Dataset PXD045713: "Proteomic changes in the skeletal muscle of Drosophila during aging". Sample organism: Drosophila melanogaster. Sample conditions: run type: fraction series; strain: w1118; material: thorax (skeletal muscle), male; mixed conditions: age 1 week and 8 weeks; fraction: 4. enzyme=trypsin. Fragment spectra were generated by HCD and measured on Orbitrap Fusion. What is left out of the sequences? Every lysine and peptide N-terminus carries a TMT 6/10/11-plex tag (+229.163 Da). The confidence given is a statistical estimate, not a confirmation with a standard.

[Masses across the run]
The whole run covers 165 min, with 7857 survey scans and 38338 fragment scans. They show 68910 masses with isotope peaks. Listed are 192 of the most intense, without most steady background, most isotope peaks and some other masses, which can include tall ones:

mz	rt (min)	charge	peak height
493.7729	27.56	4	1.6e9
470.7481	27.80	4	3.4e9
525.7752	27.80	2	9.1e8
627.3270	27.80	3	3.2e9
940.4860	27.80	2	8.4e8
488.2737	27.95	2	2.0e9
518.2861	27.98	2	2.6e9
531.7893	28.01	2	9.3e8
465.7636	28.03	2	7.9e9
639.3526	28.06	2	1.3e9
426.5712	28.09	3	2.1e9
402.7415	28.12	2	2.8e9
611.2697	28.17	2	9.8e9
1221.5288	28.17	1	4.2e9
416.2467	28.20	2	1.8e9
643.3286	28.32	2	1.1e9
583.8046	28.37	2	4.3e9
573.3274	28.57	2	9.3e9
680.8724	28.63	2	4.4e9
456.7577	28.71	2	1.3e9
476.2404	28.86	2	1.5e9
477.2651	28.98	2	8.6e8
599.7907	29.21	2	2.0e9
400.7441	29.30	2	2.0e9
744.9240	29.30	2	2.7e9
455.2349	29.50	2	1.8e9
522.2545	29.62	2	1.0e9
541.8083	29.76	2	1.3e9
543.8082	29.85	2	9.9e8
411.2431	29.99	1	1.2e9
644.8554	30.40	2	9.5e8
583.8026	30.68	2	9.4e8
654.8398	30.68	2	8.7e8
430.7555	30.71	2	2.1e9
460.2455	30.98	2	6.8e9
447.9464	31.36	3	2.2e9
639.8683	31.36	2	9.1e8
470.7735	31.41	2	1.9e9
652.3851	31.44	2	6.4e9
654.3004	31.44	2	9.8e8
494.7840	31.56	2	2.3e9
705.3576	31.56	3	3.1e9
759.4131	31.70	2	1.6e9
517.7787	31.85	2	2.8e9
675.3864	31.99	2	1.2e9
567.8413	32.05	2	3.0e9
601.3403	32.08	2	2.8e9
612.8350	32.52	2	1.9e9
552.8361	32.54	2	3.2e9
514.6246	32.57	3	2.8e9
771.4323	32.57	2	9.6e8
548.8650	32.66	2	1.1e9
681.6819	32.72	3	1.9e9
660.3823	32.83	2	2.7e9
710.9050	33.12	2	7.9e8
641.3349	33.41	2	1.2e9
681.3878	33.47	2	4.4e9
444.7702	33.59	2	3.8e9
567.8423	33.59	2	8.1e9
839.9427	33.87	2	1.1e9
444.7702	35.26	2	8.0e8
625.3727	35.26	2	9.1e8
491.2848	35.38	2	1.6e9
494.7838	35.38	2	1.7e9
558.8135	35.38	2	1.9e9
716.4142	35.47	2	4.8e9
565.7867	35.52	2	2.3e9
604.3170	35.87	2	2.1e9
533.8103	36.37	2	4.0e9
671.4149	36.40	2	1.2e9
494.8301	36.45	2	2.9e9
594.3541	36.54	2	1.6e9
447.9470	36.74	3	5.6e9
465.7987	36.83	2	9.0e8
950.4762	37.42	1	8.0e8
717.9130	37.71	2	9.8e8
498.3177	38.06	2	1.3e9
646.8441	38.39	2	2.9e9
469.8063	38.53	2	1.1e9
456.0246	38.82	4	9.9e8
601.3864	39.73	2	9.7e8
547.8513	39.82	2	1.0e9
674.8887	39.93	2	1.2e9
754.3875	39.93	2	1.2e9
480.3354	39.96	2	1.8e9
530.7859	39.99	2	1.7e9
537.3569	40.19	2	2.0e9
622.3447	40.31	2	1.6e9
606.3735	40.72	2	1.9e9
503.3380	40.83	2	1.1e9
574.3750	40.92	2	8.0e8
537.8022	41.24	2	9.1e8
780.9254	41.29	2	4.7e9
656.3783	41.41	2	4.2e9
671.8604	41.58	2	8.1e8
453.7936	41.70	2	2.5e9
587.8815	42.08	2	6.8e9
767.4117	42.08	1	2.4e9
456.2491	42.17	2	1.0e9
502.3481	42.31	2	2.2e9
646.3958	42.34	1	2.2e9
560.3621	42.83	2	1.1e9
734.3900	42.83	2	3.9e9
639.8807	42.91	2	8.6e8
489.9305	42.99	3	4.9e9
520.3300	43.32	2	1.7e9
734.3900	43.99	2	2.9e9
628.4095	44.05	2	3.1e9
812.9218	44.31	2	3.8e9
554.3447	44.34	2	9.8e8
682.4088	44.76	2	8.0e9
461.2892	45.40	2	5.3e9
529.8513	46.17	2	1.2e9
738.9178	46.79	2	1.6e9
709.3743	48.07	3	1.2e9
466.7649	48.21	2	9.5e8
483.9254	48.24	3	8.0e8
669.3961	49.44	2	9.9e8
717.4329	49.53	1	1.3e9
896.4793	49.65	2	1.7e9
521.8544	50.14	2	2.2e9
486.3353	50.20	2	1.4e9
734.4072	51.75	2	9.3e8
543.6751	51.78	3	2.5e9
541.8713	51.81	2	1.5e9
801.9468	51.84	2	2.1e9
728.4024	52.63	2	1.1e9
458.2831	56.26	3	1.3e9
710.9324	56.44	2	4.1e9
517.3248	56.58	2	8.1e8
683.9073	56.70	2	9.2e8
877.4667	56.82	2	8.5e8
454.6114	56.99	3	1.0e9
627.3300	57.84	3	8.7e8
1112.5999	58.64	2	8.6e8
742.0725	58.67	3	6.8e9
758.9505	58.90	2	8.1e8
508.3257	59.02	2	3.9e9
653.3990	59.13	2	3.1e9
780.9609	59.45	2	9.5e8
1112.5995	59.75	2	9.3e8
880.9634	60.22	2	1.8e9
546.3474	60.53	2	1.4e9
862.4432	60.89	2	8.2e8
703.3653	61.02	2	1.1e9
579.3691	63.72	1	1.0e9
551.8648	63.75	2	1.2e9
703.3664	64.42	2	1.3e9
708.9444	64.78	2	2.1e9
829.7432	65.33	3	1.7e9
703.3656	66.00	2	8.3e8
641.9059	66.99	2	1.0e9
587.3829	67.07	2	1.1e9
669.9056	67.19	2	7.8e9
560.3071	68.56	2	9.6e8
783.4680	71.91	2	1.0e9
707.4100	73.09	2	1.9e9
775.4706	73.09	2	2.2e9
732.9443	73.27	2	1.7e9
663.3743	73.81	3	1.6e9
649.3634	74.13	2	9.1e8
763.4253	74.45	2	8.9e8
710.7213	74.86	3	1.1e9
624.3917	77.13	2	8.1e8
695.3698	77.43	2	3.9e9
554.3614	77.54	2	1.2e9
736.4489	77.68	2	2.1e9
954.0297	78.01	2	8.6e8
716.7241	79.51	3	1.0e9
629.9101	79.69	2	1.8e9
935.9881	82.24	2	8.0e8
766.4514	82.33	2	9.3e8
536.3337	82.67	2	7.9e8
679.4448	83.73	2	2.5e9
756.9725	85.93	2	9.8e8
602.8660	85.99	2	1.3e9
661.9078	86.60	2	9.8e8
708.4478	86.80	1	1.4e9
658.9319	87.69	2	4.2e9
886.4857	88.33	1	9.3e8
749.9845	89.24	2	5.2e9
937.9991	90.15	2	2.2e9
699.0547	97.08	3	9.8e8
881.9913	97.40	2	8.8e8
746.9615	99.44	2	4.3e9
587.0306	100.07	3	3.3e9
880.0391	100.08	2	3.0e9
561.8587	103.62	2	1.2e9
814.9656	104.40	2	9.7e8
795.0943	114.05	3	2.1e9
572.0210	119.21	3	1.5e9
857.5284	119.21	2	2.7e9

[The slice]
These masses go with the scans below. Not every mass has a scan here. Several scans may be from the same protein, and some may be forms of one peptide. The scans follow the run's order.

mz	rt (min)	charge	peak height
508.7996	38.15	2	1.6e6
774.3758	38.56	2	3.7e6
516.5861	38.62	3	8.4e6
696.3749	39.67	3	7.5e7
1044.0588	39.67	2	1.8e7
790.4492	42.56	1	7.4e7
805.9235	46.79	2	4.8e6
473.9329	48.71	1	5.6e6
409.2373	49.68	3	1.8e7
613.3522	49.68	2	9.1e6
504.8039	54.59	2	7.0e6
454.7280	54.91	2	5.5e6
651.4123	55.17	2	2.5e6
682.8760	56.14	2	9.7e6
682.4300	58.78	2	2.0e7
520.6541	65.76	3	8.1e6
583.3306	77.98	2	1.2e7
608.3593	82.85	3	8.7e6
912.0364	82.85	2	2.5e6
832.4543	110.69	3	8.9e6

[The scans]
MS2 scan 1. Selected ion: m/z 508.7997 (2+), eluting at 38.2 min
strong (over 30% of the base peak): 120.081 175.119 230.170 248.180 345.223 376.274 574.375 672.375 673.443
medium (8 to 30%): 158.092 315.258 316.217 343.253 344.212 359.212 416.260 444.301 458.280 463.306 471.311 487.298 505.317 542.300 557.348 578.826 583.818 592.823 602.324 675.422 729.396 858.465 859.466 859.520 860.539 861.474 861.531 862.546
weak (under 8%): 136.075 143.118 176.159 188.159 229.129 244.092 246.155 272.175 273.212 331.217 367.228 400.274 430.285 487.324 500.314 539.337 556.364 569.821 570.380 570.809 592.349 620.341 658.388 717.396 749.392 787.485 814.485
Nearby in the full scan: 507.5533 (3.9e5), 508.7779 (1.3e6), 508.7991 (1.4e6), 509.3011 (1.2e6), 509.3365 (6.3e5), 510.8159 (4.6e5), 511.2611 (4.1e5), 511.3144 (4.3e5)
Candidate: EVVDGLR (0.98)
Source protein: Protein male-specific lethal-3 (msl-3, P50536)
Annotated peaks:
175.119 → y1
345.223 → y3
658.388 → y6
359.212 → b1
458.280 → b2
557.348 → b3
672.375 → b4
729.396 → b5
158.092 → y1-NH3
539.337 → b3-H2O
331.217 → a1
430.285 → a2
230.170 → tag ion

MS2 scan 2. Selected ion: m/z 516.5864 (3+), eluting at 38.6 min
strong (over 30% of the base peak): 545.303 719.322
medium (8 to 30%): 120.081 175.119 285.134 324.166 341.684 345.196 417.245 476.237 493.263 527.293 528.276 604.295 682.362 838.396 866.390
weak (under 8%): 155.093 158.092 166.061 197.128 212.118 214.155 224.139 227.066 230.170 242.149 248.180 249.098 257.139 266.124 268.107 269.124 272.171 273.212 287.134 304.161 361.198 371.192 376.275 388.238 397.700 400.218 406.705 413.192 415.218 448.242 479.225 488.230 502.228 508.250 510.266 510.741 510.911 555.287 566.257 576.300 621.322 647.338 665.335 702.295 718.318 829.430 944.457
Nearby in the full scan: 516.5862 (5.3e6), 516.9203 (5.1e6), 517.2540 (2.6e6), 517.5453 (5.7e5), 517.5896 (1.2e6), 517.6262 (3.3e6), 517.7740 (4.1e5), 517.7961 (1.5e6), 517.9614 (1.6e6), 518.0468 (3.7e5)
Candidate: DMQDFHQLER (0.99)
Source protein: Peptidoglycan-recognition protein LB (PGRP-LB, Q8INK6)
Annotated peaks:
175.119 → y1
304.161 → y2
417.245 → y3
545.303 → y4
682.362 → y5
341.684 → y5^2
829.430 → y6
415.218 → y6^2
944.457 → y7
345.196 → b1
476.237 → b2
604.295 → b3
719.322 → b4
866.390 → b5
502.228 → b6^2
566.257 → b7^2
158.092 → y1-NH3
287.134 → y2-NH3
400.218 → y3-NH3
527.293 → y4-H2O
528.276 → y4-NH3
665.335 → y5-NH3
406.705 → y6-NH3^2
702.295 → b4-NH3
448.242 → a2
576.300 → a3
838.396 → a5
510.911 → prec-NH3^3
214.155 → internal QL-CO
242.149 → internal QL
257.139 → internal FH-CO
266.124 → internal HQ
285.134 → internal FH
371.192 → internal QLE
413.192 → internal FHQ
508.250 → internal HQLE
120.081 → imm(F)
230.170 → tag ion

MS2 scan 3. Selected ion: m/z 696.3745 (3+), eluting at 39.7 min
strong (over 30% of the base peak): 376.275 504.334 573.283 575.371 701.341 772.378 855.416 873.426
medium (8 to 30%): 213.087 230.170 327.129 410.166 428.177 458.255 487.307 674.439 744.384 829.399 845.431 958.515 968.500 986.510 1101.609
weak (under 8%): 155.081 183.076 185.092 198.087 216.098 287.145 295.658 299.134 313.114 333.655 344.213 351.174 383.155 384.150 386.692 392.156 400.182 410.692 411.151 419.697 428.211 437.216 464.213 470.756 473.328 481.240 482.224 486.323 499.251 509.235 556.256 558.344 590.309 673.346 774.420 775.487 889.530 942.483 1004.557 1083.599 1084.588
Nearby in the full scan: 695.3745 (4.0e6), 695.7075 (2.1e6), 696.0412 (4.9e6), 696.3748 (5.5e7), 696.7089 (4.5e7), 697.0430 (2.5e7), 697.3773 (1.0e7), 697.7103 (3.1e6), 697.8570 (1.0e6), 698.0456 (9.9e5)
Candidate: NNDQATLPDNTVAQK (0.99)
Source protein: Myosin heavy chain, non-muscle (zip, Q99323)
Annotated peaks:
376.275 → y1
504.334 → y2
575.371 → y3
674.439 → y4
775.487 → y5
889.530 → y6
1004.557 → y7
1101.609 → y8
344.213 → b1
458.255 → b2
573.283 → b3
701.341 → b4
772.378 → b5
873.426 → b6
986.510 → b7
486.323 → y2-H2O
487.307 → y2-NH3
558.344 → y3-NH3
1083.599 → y8-H2O
1084.588 → y8-NH3
556.256 → b3-NH3
855.416 → b6-H2O
968.500 → b7-H2O
673.346 → a4
744.384 → a5
845.431 → a6
958.515 → a7
185.092 → internal PD-CO
198.087 → internal NT-H2O
213.087 → internal PD
216.098 → internal NT
327.129 → internal PDN
428.177 → internal PDNT
230.170 → tag ion

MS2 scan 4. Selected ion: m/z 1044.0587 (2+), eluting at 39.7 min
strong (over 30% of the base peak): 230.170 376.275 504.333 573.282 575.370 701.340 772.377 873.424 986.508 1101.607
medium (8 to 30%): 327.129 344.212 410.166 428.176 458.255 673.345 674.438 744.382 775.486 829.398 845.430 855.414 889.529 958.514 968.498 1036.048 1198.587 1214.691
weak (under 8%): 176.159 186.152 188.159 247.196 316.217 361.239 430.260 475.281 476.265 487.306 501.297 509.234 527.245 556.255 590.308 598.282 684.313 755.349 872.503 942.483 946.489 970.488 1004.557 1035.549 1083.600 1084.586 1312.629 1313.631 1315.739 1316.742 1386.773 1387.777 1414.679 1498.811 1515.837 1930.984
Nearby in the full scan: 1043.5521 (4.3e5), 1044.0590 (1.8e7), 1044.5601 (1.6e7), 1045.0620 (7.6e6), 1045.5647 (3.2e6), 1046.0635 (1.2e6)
Same neutral mass as scan 3, at another charge and at about the same time. The peaks in common include scan 3's y1, y2, y3, y4, y5, y6, y7 and y8.
Candidate: NNDQATLPDNTVAQK (0.99)
Source protein: Myosin heavy chain, non-muscle (zip, Q99323)
Annotated peaks:
376.275 → y1
504.333 → y2
575.370 → y3
674.438 → y4
775.486 → y5
889.529 → y6
1004.557 → y7
1101.607 → y8
1214.691 → y9
1315.739 → y10
1386.773 → y11
344.212 → b1
458.255 → b2
573.282 → b3
701.340 → b4
772.377 → b5
873.424 → b6
986.508 → b7
1198.587 → b9
1312.629 → b10
487.306 → y2-NH3
872.503 → y6-NH3
1083.600 → y8-H2O
1084.586 → y8-NH3
556.255 → b3-NH3
684.313 → b4-NH3
755.349 → b5-NH3
855.414 → b6-H2O
968.498 → b7-H2O
316.217 → a1
430.260 → a2
673.345 → a4
744.382 → a5
845.430 → a6
958.514 → a7
1035.549 → prec-NH3^2
327.129 → internal PDN
428.176 → internal PDNT
527.245 → internal PDNTV
598.282 → internal PDNTVA
230.170 → tag ion
1036.048 → prec-NH3^2 iso1
1313.631 → b10 iso1
1316.742 → y10 iso1
1387.777 → y11 iso1

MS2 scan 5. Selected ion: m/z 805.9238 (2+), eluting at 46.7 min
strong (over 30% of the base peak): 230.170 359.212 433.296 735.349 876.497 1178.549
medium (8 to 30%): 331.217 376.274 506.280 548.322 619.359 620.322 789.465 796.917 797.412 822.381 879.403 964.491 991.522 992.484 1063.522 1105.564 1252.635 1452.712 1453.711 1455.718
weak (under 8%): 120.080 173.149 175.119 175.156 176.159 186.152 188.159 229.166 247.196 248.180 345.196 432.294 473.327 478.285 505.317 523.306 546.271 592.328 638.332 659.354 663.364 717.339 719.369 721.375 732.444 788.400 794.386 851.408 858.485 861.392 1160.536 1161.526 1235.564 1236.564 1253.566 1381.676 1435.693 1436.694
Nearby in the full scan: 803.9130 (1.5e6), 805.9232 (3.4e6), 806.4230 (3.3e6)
Candidate: EFNDSGIADGK (0.99)
Source protein: Ornithine decarboxylase antizyme (Oda, P54361)
Annotated peaks:
376.274 → y1
433.296 → y2
548.322 → y3
619.359 → y4
732.444 → y5
789.465 → y6
876.497 → y7
991.522 → y8
1105.564 → y9
1252.635 → y10
359.212 → b1
506.280 → b2
620.322 → b3
735.349 → b4
822.381 → b5
879.403 → b6
992.484 → b7
1063.522 → b8
1178.549 → b9
1235.564 → b10
858.485 → y7-H2O
717.339 → b4-H2O
861.392 → b6-H2O
1160.536 → b9-H2O
1161.526 → b9-NH3
331.217 → a1
478.285 → a2
592.328 → a3
794.386 → a5
851.408 → a6
964.491 → a7
796.917 → prec-H2O^2
797.412 → prec-NH3^2
120.080 → imm(F)
230.170 → tag ion
1236.564 → b10 iso1

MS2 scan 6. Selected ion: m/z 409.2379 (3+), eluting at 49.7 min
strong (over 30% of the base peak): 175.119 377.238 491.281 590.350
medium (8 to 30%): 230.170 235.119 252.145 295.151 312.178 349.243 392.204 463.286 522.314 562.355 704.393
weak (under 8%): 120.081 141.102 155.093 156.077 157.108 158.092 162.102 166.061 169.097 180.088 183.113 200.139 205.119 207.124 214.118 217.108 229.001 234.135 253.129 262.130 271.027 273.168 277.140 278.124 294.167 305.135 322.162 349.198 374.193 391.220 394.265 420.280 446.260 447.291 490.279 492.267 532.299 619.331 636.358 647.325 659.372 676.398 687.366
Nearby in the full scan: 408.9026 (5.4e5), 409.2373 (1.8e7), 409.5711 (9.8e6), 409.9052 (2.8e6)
Candidate: FNVNLPHR (0.99)
Source protein: Protein kinase C (Pkc98E, P13678)
Annotated peaks:
175.119 → y1
312.178 → y2
205.119 → y3^2
522.314 → y4
636.358 → y5
377.238 → b1
491.281 → b2
590.350 → b3
704.393 → b4
157.108 → y1-H2O
158.092 → y1-NH3
294.167 → y2-H2O
295.151 → y2-NH3
391.220 → y3-H2O
392.204 → y3-NH3
619.331 → y5-NH3
687.366 → b4-NH3
349.243 → a1
463.286 → a2
562.355 → a3
676.398 → a4
207.124 → internal PH-CO
214.118 → internal NV
235.119 → internal PH
120.081 → imm(F)
230.170 → tag ion

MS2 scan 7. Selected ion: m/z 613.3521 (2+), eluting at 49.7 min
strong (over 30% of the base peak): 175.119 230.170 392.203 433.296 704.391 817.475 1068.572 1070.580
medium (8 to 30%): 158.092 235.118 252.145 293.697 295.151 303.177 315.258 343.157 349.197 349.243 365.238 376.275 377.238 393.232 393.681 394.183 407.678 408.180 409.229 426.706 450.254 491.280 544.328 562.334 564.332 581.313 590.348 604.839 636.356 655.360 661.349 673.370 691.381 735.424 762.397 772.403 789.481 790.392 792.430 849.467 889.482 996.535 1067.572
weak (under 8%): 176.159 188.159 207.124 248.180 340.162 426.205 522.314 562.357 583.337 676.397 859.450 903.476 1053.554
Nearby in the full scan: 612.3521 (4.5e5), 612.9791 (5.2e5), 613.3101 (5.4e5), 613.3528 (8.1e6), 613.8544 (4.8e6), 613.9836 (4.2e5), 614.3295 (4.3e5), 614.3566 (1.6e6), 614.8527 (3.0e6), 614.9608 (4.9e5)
Same neutral mass as scan 6, in a different charge state and at about the same time. Shared peaks include that scan's b1, b2, b3, b4, y1, y4 and y5.
Candidate: FNVNLPHR (0.99)
Source protein: Protein kinase C (Pkc98E, P13678)
Annotated peaks:
175.119 → y1
409.229 → y3
522.314 → y4
636.356 → y5
735.424 → y6
849.467 → y7
377.238 → b1
491.280 → b2
590.348 → b3
704.391 → b4
817.475 → b5
158.092 → y1-NH3
295.151 → y2-NH3
392.203 → y3-NH3
349.243 → a1
562.357 → a3
676.397 → a4
789.481 → a5
604.839 → prec-NH3^2
230.170 → tag ion

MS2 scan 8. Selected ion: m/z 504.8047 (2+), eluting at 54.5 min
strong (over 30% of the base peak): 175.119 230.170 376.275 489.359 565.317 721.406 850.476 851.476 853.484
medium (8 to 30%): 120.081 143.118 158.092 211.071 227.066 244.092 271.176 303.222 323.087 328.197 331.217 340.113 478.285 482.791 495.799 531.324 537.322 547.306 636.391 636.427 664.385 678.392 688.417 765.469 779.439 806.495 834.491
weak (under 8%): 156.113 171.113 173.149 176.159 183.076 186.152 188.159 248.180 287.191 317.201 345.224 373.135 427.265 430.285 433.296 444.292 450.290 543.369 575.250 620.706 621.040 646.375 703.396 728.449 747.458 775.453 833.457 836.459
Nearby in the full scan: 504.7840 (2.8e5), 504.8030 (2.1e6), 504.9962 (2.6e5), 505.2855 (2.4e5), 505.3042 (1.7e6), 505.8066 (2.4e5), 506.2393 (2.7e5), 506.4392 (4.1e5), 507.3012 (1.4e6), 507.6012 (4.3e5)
Candidate: TFSVGLR (0.99)
Source protein: Asparagine synthetase [glutamine-hydrolyzing] (AsnS, Q7KTW9)
Annotated peaks:
175.119 → y1
345.224 → y3
444.292 → y4
531.324 → y5
678.392 → y6
331.217 → b1
478.285 → b2
565.317 → b3
664.385 → b4
721.406 → b5
834.491 → b6
158.092 → y1-NH3
271.176 → y2-NH3
328.197 → y3-NH3
427.265 → y4-NH3
547.306 → b3-H2O
646.375 → b4-H2O
703.396 → b5-H2O
303.222 → a1
450.290 → a2
537.322 → a3
636.391 → a4
806.495 → a6
495.799 → prec-H2O^2
143.118 → internal GL-CO
171.113 → internal GL
120.081 → imm(F)
230.170 → tag ion

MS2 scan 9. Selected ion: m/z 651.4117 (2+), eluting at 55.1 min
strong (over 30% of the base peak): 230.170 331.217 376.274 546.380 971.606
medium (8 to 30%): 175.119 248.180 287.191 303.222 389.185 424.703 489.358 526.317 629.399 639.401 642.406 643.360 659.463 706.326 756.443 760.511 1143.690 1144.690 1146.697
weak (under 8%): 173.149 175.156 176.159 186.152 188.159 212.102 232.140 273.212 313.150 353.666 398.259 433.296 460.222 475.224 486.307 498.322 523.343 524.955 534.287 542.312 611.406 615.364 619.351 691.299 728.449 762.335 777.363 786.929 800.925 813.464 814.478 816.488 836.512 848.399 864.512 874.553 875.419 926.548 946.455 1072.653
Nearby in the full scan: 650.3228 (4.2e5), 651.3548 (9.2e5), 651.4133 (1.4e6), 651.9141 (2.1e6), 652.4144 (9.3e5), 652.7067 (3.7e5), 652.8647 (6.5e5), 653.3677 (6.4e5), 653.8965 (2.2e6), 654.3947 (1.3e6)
Candidate: TPNTLGLK (0.99)
Source protein: Glutamate [NMDA] receptor subunit 1 (Nmdar1, Q24418)
Annotated peaks:
376.274 → y1
489.358 → y2
546.380 → y3
659.463 → y4
760.511 → y5
874.553 → y6
971.606 → y7
486.307 → y7^2
331.217 → b1
542.312 → b3
643.360 → b4
756.443 → b5
813.464 → b6
926.548 → b7
303.222 → a1
615.364 → a4
728.449 → a5
642.406 → prec-H2O^2
212.102 → internal PN
313.150 → internal PNT
230.170 → tag ion

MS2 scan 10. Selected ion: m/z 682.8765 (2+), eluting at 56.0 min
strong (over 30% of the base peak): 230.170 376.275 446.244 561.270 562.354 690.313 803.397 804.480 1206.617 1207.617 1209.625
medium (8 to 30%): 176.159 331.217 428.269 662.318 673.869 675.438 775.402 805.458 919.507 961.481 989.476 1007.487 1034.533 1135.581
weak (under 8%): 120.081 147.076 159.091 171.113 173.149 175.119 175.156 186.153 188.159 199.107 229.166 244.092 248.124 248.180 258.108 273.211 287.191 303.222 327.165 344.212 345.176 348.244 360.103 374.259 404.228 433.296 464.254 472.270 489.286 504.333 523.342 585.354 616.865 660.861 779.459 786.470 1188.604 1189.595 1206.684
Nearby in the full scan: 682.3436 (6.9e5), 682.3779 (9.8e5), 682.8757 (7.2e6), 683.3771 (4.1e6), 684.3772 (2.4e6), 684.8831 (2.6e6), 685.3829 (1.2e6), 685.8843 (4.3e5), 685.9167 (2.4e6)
Candidate: TDDEIWK (0.99)
Source protein: ABC-type glutathione-S-conjugate transporter (MRP, Q7KTC0)
Annotated peaks:
376.275 → y1
562.354 → y2
675.438 → y3
804.480 → y4
919.507 → y5
1034.533 → y6
331.217 → b1
446.244 → b2
561.270 → b3
690.313 → b4
803.397 → b5
989.476 → b6
786.470 → y4-H2O
303.222 → a1
662.318 → a4
775.402 → a5
961.481 → a6
673.869 → prec-H2O^2
360.103 → internal DDE
159.091 → imm(W)
230.170 → tag ion

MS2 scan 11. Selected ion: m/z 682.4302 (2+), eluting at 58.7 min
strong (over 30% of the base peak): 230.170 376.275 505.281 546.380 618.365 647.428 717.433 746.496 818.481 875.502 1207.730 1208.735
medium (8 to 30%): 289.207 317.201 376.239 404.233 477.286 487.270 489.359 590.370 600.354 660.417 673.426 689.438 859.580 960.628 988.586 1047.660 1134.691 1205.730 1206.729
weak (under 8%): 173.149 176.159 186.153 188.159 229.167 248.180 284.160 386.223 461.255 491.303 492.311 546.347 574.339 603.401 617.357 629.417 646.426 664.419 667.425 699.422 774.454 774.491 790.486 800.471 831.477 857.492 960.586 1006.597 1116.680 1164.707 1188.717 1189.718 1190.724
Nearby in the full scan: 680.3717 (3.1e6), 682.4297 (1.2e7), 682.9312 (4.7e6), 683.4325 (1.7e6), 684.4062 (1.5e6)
Candidate: SSTLVTGLK (0.99)
Source protein: Large ribosomal subunit protein mL50 (mRpL50, Q9V3E3)
Annotated peaks:
376.275 → y1
489.359 → y2
546.380 → y3
647.428 → y4
746.496 → y5
859.580 → y6
960.628 → y7
1047.660 → y8
317.201 → b1
404.233 → b2
505.281 → b3
618.365 → b4
717.433 → b5
818.481 → b6
875.502 → b7
988.586 → b8
629.417 → y4-H2O
386.223 → b2-H2O
487.270 → b3-H2O
600.354 → b4-H2O
699.422 → b5-H2O
800.471 → b6-H2O
857.492 → b7-H2O
289.207 → a1
376.239 → a2
477.286 → a3
590.370 → a4
689.438 → a5
790.486 → a6
960.586 → a8
673.426 → prec-H2O^2
230.170 → tag ion

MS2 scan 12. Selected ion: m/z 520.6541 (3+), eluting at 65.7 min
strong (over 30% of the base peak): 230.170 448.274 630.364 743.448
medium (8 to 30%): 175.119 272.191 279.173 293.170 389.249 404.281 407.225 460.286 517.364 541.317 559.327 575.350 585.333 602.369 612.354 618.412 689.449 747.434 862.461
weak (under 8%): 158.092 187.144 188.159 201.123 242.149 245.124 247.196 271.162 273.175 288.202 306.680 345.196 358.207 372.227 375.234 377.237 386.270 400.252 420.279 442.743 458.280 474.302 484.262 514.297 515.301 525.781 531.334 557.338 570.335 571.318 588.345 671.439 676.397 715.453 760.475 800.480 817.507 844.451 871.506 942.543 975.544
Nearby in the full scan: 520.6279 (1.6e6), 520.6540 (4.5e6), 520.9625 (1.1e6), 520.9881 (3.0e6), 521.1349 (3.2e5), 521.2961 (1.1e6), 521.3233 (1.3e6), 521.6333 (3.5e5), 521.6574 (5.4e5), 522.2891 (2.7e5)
Candidate: unassigned

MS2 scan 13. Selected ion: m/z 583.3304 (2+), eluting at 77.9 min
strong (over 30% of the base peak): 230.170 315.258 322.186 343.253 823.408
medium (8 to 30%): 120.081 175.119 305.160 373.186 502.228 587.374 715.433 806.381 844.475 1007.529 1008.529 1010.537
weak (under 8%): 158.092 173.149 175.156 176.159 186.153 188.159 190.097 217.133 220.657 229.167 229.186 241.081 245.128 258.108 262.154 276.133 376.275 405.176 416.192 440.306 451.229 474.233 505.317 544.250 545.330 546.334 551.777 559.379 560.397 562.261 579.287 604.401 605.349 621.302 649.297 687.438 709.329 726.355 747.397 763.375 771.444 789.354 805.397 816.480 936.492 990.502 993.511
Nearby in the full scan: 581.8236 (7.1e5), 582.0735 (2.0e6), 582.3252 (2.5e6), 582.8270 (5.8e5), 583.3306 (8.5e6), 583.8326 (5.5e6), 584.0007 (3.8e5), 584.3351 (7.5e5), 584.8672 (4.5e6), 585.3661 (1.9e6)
Candidate: IPFQEFR (0.99)
Source protein: Myosin heavy chain, non-muscle (zip, Q99323)
Annotated peaks:
175.119 → y1
322.186 → y2
451.229 → y3
579.287 → y4
726.355 → y5
823.408 → y6
343.253 → b1
440.306 → b2
587.374 → b3
715.433 → b4
844.475 → b5
158.092 → y1-NH3
305.160 → y2-NH3
562.261 → y4-NH3
709.329 → y5-NH3
805.397 → y6-H2O
806.381 → y6-NH3
315.258 → a1
559.379 → a3
687.438 → a4
816.480 → a5
217.133 → internal PF-CO
245.128 → internal PF
258.108 → internal QE
276.133 → internal FQ
373.186 → internal PFQ
405.176 → internal FQE
502.228 → internal PFQE
649.297 → internal PFQEF
120.081 → imm(F)
230.170 → tag ion

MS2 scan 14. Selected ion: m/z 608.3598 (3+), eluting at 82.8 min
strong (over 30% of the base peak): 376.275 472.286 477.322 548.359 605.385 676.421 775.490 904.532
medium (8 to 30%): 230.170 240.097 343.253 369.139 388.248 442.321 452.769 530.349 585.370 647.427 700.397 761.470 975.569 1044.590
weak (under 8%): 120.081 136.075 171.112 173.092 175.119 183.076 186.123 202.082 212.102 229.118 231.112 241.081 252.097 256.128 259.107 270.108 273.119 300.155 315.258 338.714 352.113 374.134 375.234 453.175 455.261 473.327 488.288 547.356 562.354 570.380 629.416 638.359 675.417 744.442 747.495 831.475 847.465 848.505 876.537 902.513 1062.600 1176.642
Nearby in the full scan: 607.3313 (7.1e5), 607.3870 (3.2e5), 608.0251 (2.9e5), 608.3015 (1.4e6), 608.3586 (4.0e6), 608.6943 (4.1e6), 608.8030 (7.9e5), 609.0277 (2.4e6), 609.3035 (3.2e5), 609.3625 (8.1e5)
Candidate: LVYAVEASNVATK (0.99)
Source protein: type I protein arginine methyltransferase (Art8, Q8SX32)
Annotated peaks:
376.275 → y1
477.322 → y2
548.359 → y3
647.427 → y4
761.470 → y5
848.505 → y6
343.253 → b1
442.321 → b2
605.385 → b3
676.421 → b4
775.490 → b5
904.532 → b6
975.569 → b7
1062.600 → b8
1176.642 → b9
530.349 → y3-H2O
629.416 → y4-H2O
744.442 → y5-NH3
831.475 → y6-NH3
902.513 → y7-NH3
1044.590 → b8-H2O
315.258 → a1
747.495 → a5
876.537 → a6
171.112 → internal AV
173.092 → internal AT
202.082 → internal SN
229.118 → internal VE
273.119 → internal ASN
300.155 → internal AVE
136.075 → imm(Y)
230.170 → tag ion

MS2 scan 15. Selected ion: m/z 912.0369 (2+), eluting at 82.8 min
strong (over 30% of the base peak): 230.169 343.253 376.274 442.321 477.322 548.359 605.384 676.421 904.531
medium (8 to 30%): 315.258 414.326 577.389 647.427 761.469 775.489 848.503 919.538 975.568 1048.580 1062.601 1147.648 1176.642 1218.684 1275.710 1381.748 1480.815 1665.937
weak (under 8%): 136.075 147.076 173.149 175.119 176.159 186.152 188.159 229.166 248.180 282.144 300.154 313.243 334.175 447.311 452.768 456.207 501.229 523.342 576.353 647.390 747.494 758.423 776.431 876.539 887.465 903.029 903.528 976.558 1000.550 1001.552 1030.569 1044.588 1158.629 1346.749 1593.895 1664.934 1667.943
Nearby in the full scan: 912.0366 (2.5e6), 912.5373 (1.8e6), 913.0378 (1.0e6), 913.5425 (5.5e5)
The same neutral mass as scan 14, in a different charge state and at about the same time. The peaks in common include that scan's b8, b9, y1, y2, y3, y4, y5 and y6.
Candidate: LVYAVEASNVATK (0.99)
Source protein: type I protein arginine methyltransferase (Art8, Q8SX32)
Annotated peaks:
376.274 → y1
477.322 → y2
548.359 → y3
647.427 → y4
761.469 → y5
848.503 → y6
919.538 → y7
1048.580 → y8
1147.648 → y9
1218.684 → y10
1381.748 → y11
1480.815 → y12
343.253 → b1
442.321 → b2
605.384 → b3
676.421 → b4
775.489 → b5
904.531 → b6
975.568 → b7
1062.601 → b8
1176.642 → b9
1275.710 → b10
1346.749 → b11
1030.569 → y8-H2O
1044.588 → b8-H2O
1158.629 → b9-H2O
315.258 → a1
414.326 → a2
577.389 → a3
747.494 → a5
876.539 → a6
903.029 → prec-H2O^2
903.528 → prec-NH3^2
282.144 → internal AVE-H2O
300.154 → internal AVE
334.175 → internal VYA
136.075 → imm(Y)
230.169 → tag ion

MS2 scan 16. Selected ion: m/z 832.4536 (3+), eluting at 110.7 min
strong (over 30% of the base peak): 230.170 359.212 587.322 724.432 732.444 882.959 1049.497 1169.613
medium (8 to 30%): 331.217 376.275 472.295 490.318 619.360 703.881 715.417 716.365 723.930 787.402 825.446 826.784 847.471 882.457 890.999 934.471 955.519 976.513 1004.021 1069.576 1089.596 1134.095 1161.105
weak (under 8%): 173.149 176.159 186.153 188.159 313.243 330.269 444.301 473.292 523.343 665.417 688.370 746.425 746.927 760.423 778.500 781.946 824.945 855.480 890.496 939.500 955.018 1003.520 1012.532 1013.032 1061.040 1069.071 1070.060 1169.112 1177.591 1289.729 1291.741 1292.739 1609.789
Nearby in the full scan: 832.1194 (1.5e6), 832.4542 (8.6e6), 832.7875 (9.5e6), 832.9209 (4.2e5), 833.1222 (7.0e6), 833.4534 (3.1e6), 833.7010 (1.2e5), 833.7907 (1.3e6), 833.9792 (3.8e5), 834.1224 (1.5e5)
Candidate: ELDEAFDKIEDLENK (0.99)
Source protein: Myosin heavy chain, non-muscle (zip, Q99323)
Annotated peaks:
376.275 → y1
490.318 → y2
619.360 → y3
732.444 → y4
847.471 → y5
976.513 → y6
1089.596 → y7
723.930 → y8^2
890.496 → y11^2
955.018 → y12^2
1012.532 → y13^2
1069.071 → y14^2
359.212 → b1
472.295 → b2
587.322 → b3
716.365 → b4
787.402 → b5
934.471 → b6
1049.497 → b7
703.881 → b8^2
760.423 → b9^2
824.945 → b10^2
882.457 → b11^2
1003.520 → b13^2
473.292 → y2-NH3
715.417 → y4-NH3
1004.021 → y13-NH3^2
331.217 → a1
444.301 → a2
688.370 → a4
826.784 → prec-NH3^3
230.170 → tag ion
724.432 → y8^2 iso1
825.446 → b10^2 iso1
882.959 → b11^2 iso1
890.999 → y11^2 iso1
955.519 → y12^2 iso1
1013.032 → y13^2 iso1
1069.576 → y14^2 iso1

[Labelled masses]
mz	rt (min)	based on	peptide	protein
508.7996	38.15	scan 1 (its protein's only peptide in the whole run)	EVVDGLR	msl-3 (rests on one peptide)
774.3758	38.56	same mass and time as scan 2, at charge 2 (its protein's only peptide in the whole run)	DMQDFHQLER	PGRP-LB (rests on one peptide)
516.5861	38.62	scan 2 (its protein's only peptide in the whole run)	DMQDFHQLER	PGRP-LB (rests on one peptide)
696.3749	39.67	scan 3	NNDQATLPDNTVAQK	zip
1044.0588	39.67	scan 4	NNDQATLPDNTVAQK	zip
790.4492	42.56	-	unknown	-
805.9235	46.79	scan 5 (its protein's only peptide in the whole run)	EFNDSGIADGK	Oda (rests on one peptide)
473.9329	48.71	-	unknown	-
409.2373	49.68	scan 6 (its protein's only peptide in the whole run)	FNVNLPHR	Pkc98E (rests on one peptide)
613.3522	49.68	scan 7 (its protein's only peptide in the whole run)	FNVNLPHR	Pkc98E (rests on one peptide)
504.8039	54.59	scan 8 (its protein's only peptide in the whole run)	TFSVGLR	AsnS (rests on one peptide)
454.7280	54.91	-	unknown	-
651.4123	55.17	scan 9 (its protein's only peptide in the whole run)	TPNTLGLK	Nmdar1 (rests on one peptide)
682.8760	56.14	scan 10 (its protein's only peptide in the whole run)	TDDEIWK	MRP (rests on one peptide)
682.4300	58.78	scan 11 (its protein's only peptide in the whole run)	SSTLVTGLK	mRpL50 (rests on one peptide)
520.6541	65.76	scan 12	unknown	-
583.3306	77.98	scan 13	IPFQEFR	zip
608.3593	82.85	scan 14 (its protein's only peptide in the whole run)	LVYAVEASNVATK	Art8 (rests on one peptide)
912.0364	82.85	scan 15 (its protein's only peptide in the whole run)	LVYAVEASNVATK	Art8 (rests on one peptide)
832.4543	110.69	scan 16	ELDEAFDKIEDLENK	zip

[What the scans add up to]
- Scans 3, 4, 13 and 16: 3 peptides of Myosin heavy chain, non-muscle (zip, Q99323). These scans cover residues 458-472, 803-809 and 1575-1589 of its 2057 residues.